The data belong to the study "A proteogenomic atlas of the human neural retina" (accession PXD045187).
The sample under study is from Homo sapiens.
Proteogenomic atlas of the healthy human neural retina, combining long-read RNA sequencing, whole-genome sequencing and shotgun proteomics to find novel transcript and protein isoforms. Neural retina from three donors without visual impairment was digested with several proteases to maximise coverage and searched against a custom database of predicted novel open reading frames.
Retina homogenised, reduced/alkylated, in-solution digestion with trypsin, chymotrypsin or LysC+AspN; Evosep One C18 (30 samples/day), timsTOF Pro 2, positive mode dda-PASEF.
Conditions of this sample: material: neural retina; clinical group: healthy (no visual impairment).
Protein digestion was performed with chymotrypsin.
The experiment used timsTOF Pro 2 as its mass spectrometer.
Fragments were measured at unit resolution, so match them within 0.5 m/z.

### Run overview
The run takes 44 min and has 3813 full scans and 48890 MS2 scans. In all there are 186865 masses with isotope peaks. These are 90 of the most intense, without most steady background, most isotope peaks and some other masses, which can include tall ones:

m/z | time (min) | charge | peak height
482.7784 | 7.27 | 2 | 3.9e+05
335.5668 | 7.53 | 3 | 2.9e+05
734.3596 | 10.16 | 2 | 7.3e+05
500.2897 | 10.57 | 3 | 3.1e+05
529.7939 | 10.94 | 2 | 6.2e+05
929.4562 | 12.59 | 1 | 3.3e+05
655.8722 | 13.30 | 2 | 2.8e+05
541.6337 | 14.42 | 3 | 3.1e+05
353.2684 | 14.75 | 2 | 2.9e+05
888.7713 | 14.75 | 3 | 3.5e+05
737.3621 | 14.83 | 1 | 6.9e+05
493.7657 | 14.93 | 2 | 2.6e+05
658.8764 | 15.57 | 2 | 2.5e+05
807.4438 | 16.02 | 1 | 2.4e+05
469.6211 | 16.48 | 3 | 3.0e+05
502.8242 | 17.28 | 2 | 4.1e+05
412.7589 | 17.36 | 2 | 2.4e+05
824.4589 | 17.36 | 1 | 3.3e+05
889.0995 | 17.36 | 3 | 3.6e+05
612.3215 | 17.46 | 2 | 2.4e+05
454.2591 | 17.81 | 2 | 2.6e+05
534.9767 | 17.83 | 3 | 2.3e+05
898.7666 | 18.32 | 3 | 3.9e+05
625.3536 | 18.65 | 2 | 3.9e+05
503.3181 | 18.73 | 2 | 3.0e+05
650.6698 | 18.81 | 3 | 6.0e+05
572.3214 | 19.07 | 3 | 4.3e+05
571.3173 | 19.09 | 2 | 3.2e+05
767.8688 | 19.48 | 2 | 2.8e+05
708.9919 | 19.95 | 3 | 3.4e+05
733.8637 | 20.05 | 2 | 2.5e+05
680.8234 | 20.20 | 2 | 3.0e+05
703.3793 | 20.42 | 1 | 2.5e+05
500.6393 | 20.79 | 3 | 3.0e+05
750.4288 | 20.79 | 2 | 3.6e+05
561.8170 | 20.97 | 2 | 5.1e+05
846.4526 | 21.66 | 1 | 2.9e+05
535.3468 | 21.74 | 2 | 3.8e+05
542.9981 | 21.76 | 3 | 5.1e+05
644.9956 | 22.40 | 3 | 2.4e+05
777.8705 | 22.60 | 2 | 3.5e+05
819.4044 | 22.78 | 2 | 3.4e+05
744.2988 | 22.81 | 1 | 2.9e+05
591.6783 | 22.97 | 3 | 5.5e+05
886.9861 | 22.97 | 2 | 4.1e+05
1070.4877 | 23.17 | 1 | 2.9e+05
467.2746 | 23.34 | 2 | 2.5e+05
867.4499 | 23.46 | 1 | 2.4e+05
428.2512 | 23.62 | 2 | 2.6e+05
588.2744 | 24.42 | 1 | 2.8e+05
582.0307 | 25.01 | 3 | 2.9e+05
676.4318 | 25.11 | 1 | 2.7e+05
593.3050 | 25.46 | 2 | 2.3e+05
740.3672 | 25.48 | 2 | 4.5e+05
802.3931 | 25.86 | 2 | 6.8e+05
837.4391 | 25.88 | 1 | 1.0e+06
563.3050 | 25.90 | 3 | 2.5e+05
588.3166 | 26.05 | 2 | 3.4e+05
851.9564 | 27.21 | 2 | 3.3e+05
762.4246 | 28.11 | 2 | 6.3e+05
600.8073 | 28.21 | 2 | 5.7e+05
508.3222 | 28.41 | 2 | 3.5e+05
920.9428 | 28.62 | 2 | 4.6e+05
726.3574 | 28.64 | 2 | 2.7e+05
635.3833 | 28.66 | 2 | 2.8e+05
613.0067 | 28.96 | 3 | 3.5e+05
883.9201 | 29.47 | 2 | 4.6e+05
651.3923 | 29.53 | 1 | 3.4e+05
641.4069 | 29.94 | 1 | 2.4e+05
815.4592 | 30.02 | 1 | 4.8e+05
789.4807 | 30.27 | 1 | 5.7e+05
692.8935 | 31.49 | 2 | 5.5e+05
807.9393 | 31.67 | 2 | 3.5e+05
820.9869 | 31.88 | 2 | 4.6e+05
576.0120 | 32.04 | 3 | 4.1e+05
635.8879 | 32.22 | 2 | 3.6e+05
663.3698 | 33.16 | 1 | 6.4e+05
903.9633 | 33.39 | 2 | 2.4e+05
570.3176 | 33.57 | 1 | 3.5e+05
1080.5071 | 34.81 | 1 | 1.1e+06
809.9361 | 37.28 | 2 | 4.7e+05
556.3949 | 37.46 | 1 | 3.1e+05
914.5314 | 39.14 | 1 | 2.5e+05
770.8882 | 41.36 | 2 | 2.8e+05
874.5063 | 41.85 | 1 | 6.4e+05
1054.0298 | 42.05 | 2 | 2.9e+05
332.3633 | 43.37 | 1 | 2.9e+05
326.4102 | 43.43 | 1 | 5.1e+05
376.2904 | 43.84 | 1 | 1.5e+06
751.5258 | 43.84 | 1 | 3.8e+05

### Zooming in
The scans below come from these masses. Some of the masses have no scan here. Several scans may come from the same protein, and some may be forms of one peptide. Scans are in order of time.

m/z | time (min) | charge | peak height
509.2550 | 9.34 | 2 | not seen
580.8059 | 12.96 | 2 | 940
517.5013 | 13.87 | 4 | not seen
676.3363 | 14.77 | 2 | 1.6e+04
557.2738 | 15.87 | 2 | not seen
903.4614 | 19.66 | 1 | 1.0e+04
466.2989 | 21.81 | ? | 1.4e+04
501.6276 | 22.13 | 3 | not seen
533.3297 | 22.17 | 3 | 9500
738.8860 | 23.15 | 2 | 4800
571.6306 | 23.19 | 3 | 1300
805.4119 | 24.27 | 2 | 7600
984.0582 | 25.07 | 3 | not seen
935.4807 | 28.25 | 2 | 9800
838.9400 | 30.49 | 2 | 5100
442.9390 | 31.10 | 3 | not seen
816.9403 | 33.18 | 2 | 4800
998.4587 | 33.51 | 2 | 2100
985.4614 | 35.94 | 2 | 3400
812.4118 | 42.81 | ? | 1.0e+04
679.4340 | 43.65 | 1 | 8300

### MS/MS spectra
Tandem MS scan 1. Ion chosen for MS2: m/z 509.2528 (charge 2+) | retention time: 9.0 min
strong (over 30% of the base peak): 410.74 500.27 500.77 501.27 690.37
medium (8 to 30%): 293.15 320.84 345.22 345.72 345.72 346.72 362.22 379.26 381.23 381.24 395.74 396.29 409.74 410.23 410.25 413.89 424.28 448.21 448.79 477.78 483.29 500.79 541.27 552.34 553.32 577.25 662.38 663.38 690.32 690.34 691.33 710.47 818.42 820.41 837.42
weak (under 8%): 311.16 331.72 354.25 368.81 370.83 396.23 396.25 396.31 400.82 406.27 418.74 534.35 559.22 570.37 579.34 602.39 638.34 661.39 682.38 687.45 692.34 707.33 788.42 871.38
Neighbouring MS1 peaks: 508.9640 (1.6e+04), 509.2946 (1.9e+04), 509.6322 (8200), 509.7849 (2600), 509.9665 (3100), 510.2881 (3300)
Fragment ions:
293.15 y2-H2O
409.74 y6^2 or b7-H2O^2
424.28 b4-NH3
448.21 y3
500.27 prec-H2O^2
552.34 b5-H2O
553.32 b5-NH3
559.22 y4-H2O
570.37 b5
577.25 y4
690.37 y5
691.33 y5 iso1
707.33 b6
818.42 y6
871.38 y7-H2O
Interpretation: QAKLEHEY (prob. 99%)

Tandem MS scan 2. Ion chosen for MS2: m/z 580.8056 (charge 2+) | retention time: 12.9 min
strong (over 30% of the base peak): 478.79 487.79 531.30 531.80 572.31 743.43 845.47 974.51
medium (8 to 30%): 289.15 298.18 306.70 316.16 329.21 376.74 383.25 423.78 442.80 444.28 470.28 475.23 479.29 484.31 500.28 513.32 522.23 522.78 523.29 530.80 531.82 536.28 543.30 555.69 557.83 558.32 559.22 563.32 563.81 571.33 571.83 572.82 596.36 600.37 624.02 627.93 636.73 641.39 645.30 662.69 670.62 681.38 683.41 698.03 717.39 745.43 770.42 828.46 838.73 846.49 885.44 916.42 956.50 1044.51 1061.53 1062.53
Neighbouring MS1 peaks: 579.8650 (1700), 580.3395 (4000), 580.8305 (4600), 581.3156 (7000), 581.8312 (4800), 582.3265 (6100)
Fragment ions:
298.18 b3-H2O
316.16 b3
444.28 b4
478.79 b8^2 or y7-H2O^2
487.79 y7^2
531.30 y8^2
543.30 y4-H2O
571.83 prec-H2O^2
600.37 b5
681.38 b6-H2O
717.39 y5
828.46 b7
845.47 y6
846.49 y6 iso1
956.50 b8
974.51 y7
1044.51 y8-NH3
1061.53 y8
Interpretation: VSEKRVEQW (prob. 99%)

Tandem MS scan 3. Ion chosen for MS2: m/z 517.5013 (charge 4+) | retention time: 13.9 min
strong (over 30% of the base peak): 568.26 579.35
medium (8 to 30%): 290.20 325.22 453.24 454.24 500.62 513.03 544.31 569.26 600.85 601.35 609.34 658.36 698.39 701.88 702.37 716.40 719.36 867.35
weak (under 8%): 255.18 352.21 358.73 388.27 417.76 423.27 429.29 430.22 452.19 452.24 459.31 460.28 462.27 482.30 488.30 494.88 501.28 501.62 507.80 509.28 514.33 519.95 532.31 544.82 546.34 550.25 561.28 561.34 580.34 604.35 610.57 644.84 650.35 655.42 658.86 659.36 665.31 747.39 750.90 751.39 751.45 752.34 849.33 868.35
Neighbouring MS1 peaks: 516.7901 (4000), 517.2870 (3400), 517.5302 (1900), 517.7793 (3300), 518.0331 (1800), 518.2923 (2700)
Fragment ions:
255.18 y2
290.20 y5^2
453.24 b4
482.30 y4
500.62 y13^3
513.03 prec-H2O^4
544.31 y9^2
550.25 b5-H2O
568.26 b5
569.26 b5 iso1
579.35 y5
580.34 y5 iso1
600.85 y10^2
658.36 y11^2
665.31 b6
698.39 y6-H2O
701.88 y12^2
716.40 y6
752.34 b7
849.33 b8-H2O
867.35 b8
868.35 b8 iso1
Interpretation: HVSEDPSDLNEKHPNLVH (prob. 99%)

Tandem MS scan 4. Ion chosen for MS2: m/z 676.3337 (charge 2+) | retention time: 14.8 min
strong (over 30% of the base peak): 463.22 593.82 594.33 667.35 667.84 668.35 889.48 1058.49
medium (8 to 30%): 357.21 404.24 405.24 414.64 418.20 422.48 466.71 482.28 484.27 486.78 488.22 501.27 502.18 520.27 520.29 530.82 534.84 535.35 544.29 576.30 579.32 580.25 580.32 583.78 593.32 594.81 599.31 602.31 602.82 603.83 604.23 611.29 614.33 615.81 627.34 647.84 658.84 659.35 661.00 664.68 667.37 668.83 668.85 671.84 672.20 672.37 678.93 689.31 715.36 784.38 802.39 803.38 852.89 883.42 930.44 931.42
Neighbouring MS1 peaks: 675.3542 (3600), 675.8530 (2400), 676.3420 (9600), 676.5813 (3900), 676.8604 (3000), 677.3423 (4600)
Fragment ions:
404.24 y3-H2O
405.24 y3-NH3
463.22 b4
593.82 b10^2
667.35 prec-H2O^2
689.31 b6
784.38 b7-H2O
802.39 b7
889.48 y7
930.44 b8
1058.49 b9
Interpretation: KSC(cam)SPELQQKF (prob. 99%)

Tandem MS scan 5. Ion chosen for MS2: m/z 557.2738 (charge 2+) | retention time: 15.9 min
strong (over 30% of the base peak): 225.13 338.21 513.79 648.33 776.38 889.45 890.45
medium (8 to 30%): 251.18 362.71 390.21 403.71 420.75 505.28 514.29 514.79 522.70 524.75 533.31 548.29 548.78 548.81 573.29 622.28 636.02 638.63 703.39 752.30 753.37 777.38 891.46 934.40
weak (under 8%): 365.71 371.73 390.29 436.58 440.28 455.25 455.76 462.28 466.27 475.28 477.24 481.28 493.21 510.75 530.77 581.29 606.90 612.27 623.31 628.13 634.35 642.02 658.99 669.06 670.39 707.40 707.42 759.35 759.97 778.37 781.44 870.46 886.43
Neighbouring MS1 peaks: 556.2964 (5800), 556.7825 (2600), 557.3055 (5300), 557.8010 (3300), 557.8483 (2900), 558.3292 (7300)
Fragment ions:
225.13 b2
338.21 b3
462.28 y3
466.27 b4
513.79 y8^2
533.31 y4
548.29 prec-H2O^2
581.29 b5
634.35 b6-H2O
648.33 y5
759.35 y6-NH3
776.38 y6
777.38 y6 iso1
889.45 y7
890.45 y7 iso1
Interpretation: SHLQDATRW (prob. 99%)

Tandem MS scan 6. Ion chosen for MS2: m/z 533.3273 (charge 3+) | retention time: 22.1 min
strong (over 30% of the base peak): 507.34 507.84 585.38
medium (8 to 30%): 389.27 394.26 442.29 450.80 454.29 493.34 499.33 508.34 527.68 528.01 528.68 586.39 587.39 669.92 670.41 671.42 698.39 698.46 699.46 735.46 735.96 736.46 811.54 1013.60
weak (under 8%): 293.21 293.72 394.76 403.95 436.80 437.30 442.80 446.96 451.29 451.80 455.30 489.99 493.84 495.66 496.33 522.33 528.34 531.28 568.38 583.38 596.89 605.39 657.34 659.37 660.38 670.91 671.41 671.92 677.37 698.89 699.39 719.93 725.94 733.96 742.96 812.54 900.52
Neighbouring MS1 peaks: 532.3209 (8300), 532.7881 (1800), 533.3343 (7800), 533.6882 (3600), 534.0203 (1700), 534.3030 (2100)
Fragment ions:
293.21 y5^2
389.27 y3
394.26 b7^2
450.80 b8^2
507.34 b9^2
528.01 y9^2
585.38 y5
586.39 y5 iso1
605.39 b11^2
659.37 b6
669.92 b12^2
698.46 y6
733.96 b13^2
735.46 y13^2
811.54 y7
812.54 y7 iso1
900.52 b8
1013.60 b9
Interpretation: KKMGVDKIIPVEKL (prob. 99%)

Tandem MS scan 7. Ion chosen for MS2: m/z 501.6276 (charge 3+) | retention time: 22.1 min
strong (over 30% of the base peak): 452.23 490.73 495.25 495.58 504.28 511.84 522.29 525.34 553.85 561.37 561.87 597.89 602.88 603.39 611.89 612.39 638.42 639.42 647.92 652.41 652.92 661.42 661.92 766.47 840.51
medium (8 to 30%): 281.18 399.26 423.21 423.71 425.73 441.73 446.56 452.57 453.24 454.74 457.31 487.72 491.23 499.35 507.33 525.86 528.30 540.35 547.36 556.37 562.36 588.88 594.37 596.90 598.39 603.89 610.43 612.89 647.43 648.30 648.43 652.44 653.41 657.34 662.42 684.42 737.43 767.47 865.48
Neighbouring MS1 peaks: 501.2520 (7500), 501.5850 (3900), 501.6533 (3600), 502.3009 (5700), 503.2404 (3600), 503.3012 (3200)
Fragment ions:
281.18 y2
507.33 b5-H2O
511.84 b10^2
525.34 b5
540.35 y10^2
561.37 b11^2
588.88 y11^2
611.89 b12^2
638.42 b6
661.42 b13^2
737.43 y7
766.47 b7
767.47 b7 iso1
865.48 y8
Interpretation: RLGPTLQGKAVTVY (prob. 99%)

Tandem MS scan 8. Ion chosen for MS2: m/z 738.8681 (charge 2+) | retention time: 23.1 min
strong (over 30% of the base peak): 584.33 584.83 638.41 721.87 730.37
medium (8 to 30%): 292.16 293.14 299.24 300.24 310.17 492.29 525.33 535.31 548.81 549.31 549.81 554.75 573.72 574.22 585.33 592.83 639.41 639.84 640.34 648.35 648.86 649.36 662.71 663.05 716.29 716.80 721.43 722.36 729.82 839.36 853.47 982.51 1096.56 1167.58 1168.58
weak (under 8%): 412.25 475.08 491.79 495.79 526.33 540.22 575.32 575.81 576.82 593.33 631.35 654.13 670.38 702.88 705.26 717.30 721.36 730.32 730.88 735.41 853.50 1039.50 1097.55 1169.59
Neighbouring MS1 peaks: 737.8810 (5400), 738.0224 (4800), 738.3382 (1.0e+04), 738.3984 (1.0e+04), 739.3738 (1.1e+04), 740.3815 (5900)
Fragment ions:
292.16 y2-H2O
293.14 y2-NH3
299.24 b3
310.17 y2
491.79 b9^2
525.33 b5
526.33 b5 iso1
548.81 b10^2
584.33 b11^2
638.41 b6
648.35 b12^2
721.43 b7-H2O
722.36 b7-NH3
729.82 prec-H2O^2
839.36 y7
853.47 b8
982.51 b9
1096.56 b10
1097.55 b10 iso1
1167.58 b11
1168.58 b11 iso1
Interpretation: KGLPELTNENAQY (prob. 99%)

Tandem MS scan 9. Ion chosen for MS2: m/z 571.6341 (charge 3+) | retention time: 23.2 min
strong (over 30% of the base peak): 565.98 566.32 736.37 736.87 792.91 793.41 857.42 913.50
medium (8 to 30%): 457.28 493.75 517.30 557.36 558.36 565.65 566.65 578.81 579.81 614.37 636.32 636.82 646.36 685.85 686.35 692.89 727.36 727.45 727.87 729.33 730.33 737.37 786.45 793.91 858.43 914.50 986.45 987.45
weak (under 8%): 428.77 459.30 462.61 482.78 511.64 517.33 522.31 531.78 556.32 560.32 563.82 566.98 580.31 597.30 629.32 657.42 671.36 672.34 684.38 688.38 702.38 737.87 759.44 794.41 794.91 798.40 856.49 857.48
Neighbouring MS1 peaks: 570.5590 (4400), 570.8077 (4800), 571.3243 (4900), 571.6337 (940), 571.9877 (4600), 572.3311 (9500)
Fragment ions:
428.77 b8^2
493.75 y7^2
557.36 b5 or b10^2
565.98 prec-H2O^3
578.81 y9^2
597.30 b6-NH3
614.37 b6
636.32 y10^2
685.85 y11^2
692.89 b12^2
727.45 b7
729.33 y5
736.37 y12^2
792.91 y13^2
856.49 b8
857.42 y6
986.45 y7
987.45 y7 iso1
Interpretation: KLTVDGLEKERDFY (prob. 99%)

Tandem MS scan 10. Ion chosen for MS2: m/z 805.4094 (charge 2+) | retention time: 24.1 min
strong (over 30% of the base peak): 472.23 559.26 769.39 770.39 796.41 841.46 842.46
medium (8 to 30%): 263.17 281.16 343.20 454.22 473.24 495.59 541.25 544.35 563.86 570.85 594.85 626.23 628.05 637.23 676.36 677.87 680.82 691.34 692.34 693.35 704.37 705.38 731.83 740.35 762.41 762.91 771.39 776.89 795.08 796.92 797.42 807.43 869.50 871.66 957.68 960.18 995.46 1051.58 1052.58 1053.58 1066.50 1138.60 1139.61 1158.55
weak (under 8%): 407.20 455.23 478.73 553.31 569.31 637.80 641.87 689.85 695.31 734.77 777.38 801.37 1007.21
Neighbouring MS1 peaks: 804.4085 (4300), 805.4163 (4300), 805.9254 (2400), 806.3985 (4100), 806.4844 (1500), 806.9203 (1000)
Fragment ions:
343.20 b4
454.22 b5-H2O
472.23 b5
473.24 b5 iso1
541.25 b6-H2O
544.35 y5
559.26 b6
677.87 y13^2
769.39 b8
796.41 prec-H2O^2
841.46 y8
842.46 y8 iso1
995.46 b10
1051.58 y10
1052.58 y10 iso1
1066.50 b11
1138.60 y11
1139.61 y11 iso1
Interpretation: SPASESPLPEAQRAGL (prob. 99%)

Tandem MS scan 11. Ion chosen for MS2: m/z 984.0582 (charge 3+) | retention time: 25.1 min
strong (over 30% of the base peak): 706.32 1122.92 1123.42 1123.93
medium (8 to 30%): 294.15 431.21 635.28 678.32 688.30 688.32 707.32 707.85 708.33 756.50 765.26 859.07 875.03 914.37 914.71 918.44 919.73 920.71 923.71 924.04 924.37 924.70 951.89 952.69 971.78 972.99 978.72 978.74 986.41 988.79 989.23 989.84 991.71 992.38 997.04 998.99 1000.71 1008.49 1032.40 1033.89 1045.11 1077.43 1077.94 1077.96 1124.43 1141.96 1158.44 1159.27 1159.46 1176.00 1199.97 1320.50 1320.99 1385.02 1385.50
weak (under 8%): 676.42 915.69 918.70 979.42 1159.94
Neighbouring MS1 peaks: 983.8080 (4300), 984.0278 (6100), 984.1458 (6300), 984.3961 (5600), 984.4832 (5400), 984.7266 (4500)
Fragment ions:
431.21 b4
635.28 b6
688.30 b7-H2O
706.32 b7
707.32 b7 iso1
1077.43 b19^2
1122.92 y18^2
1141.96 b20^2
1158.44 y19^2
1320.50 y10
1320.99 b23^2
1385.50 b24^2
Interpretation: ATEEGFAPPEDDEIEEHQQEDQDEY (prob. 90%)

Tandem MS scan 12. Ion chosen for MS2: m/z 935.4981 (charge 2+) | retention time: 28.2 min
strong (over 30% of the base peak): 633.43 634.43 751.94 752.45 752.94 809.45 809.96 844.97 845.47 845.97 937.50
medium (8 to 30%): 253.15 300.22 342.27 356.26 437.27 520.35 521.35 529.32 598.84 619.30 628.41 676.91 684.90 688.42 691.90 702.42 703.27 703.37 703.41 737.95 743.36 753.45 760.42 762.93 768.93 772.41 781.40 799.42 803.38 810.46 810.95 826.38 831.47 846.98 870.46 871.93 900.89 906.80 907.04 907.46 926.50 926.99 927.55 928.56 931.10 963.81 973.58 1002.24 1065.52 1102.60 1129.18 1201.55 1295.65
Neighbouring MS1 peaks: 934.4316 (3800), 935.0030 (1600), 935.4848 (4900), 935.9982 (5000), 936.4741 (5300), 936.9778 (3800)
Fragment ions:
253.15 y2
520.35 b5
619.30 y11^2
633.43 b6
634.43 b6 iso1
702.42 a7 or b13^2
751.94 b14^2
809.45 b15^2
844.97 b16^2
845.47 b8
926.50 prec-H2O^2
973.58 b9
1102.60 b10
Interpretation: IIGHVLPDKETSLVDAY (prob. 99%)

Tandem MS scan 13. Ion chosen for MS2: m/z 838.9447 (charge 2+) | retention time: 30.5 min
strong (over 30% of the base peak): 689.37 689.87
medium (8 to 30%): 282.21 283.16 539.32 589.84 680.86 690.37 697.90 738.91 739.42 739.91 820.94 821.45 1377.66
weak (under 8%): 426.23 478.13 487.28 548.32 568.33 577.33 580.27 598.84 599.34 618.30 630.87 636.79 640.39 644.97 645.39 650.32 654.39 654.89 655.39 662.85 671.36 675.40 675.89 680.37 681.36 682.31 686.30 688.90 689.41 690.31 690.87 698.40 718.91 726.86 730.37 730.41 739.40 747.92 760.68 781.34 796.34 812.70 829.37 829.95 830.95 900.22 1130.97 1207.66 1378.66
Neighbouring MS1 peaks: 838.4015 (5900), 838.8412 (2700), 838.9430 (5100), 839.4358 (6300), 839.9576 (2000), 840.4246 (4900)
Fragment ions:
282.21 b3-H2O
686.30 y6
689.37 y12^2
697.90 b13^2
738.91 y13^2
829.95 prec-H2O^2
1377.66 y12
1378.66 y12 iso1
Interpretation: VTVPPLRLDTNTSTY (prob. 99%)

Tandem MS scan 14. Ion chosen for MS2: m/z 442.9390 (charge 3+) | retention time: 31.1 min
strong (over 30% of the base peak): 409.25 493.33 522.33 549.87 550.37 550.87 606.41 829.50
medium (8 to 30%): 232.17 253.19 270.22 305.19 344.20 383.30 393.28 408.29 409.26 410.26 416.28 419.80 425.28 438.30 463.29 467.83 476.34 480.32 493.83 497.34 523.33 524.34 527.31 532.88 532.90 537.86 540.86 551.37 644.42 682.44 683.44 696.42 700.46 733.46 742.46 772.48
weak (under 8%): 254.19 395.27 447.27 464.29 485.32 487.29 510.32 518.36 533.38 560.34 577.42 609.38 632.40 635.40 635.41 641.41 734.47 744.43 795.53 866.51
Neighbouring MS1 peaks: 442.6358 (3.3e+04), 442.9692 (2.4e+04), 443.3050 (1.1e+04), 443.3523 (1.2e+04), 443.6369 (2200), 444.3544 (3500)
Fragment ions:
480.32 y4-H2O
493.33 b8^2
549.87 b9^2
606.41 b10^2
644.42 b5
772.48 b6
829.50 b7
Interpretation: NLYPRKGRIIP (prob. 99%)

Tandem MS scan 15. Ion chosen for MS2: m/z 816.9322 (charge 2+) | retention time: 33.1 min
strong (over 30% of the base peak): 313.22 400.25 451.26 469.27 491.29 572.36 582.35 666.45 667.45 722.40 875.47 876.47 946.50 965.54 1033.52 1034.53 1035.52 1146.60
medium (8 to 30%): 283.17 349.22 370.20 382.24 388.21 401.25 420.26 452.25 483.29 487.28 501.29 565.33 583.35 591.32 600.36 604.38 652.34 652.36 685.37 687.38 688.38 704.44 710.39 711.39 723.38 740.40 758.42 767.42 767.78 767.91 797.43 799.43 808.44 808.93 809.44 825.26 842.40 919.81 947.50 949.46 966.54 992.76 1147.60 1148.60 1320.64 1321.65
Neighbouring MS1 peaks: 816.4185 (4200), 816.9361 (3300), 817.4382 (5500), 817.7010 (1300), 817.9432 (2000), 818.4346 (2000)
Fragment ions:
313.22 b3
349.22 y3
382.24 b4-H2O
400.25 b4
401.25 b4 iso1
420.26 y4
469.27 b5-H2O
487.28 b5
491.29 y5
572.36 a6
582.35 b6-H2O
600.36 b6
604.38 y6
685.37 y7-H2O
687.38 b7
710.39 y15^2
740.40 b8-H2O
758.42 b8
767.42 y16^2
797.43 b9-H2O
875.47 y9
876.47 y9 iso1
946.50 y10
947.50 y10 iso1
1033.52 y11
1146.60 y12
1147.60 y12 iso1
1320.64 y14
Interpretation: VNVSSISAGDVIAAAKM (prob. 99%)

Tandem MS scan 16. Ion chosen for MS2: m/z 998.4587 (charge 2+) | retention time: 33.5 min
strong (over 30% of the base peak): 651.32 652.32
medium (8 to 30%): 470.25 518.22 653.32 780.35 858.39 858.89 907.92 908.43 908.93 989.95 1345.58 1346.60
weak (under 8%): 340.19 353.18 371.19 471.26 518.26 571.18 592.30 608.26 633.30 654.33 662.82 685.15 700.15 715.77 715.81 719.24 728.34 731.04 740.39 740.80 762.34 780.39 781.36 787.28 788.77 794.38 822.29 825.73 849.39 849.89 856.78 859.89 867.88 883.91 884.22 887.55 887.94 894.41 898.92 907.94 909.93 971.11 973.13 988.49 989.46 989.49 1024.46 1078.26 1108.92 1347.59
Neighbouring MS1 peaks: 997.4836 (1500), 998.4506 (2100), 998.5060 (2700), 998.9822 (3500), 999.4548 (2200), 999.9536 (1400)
Fragment ions:
518.22 b5
633.30 y6-H2O
651.32 y6
652.32 y6 iso1
728.34 b7
762.34 y7-H2O
780.35 y7
858.39 b16^2
907.92 b17^2
989.46 prec-H2O^2
1345.58 b12
1346.60 b12 iso1
Interpretation: VMGDDPLRNFAEPGSEVY (prob. 90%)

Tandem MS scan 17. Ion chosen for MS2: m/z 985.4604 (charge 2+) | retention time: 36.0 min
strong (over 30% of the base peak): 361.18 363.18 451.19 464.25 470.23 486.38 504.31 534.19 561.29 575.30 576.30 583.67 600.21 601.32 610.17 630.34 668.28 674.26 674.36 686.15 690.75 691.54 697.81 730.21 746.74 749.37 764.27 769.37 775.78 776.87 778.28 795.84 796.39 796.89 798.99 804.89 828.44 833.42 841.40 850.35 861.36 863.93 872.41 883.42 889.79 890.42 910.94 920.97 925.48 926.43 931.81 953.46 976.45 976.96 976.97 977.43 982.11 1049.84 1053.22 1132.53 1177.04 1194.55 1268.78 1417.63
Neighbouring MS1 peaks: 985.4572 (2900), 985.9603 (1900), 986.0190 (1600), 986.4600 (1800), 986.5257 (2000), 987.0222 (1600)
Fragment ions:
363.18 y3
464.25 y4
561.29 y5
575.30 b6
976.45 prec-H2O^2
Interpretation: GAYSPVDSLEFKDPTGTW (prob. 99%)

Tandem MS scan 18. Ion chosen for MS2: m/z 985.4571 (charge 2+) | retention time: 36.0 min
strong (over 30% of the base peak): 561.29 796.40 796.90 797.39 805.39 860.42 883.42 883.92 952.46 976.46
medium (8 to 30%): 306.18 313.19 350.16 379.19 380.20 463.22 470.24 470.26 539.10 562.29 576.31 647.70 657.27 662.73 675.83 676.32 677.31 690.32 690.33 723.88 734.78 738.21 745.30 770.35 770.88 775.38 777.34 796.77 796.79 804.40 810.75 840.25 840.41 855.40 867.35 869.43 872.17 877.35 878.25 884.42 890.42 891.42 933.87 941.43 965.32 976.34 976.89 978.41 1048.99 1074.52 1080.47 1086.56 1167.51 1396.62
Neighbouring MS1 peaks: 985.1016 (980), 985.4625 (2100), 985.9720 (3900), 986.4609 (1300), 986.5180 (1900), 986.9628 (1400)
Fragment ions:
306.18 y2
379.19 b4
561.29 y5
562.29 y5 iso1
676.32 y6
690.33 b7
777.34 b8
796.40 y14^2
804.40 y7
883.42 b17^2
890.42 b9
976.46 prec-H2O^2
1080.47 y9
Interpretation: GAYSPVDSLEFKDPTGTW (prob. 99%)

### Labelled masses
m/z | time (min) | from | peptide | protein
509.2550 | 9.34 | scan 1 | QAKLEHEY | MAPRE3 (or a close relative)
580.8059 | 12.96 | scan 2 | VSEKRVEQW | CBR1
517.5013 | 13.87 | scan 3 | HVSEDPSDLNEKHPNLVH | AGL
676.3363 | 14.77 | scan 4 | KSC(cam)SPELQQKF | CBR1
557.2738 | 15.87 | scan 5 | SHLQDATRW | RBM10
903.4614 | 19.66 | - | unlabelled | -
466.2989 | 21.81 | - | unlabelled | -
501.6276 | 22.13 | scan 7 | RLGPTLQGKAVTVY | AGL
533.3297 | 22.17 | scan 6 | KKMGVDKIIPVEKL | MAPRE3
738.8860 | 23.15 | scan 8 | KGLPELTNENAQY | AGL
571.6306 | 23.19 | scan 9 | KLTVDGLEKERDFY | MAPRE3
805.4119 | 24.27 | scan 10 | SPASESPLPEAQRAGL | CRX
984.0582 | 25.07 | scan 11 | ATEEGFAPPEDDEIEEHQQEDQDEY | MAPRE3
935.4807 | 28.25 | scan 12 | IIGHVLPDKETSLVDAY | DPYSL5
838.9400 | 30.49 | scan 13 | VTVPPLRLDTNTSTY | DPYSL5
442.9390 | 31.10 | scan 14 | NLYPRKGRIIP | DPYSL5
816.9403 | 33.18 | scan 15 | VNVSSISAGDVIAAAKM | DPYSL5
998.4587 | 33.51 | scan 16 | VMGDDPLRNFAEPGSEVY | AGL
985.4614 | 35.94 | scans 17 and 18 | GAYSPVDSLEFKDPTGTW | CRX
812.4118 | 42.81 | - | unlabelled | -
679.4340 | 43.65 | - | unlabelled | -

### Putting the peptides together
- Scans 1, 6, 9 and 11: 4 peptides of Microtubule-associated protein RP/EB family member 3 (MAPRE3, Q9UPY8). These scans cover residues 64-71, 83-96, 213-226 and 257-281 of its 281 residues. 1 of the peptides could also come from a close relative.
- Scans 2 and 4: 2 peptides of Carbonyl reductase [NADPH] 1 (CBR1, P16152). These scans cover residues 148-158 and 269-277 of its 277 residues.
- Scans 3, 7, 8 and 16: 4 peptides of Glycogen debranching enzyme (AGL, P35573). These scans cover residues 34-47, 462-479, 1340-1357 and 1498-1510 of its 1532 residues.
- Scans 10, 17 and 18: 2 peptides of Cone-rod homeobox protein (CRX, O43186). These scans cover residues 164-179 and 259-276 of its 299 residues.
- Scans 12, 13, 14 and 15: 4 peptides of Dihydropyrimidinase-related protein 5 (DPYSL5, Q9BPU6). These scans cover residues 97-113, 246-262, 295-309 and 386-396 of its 564 residues.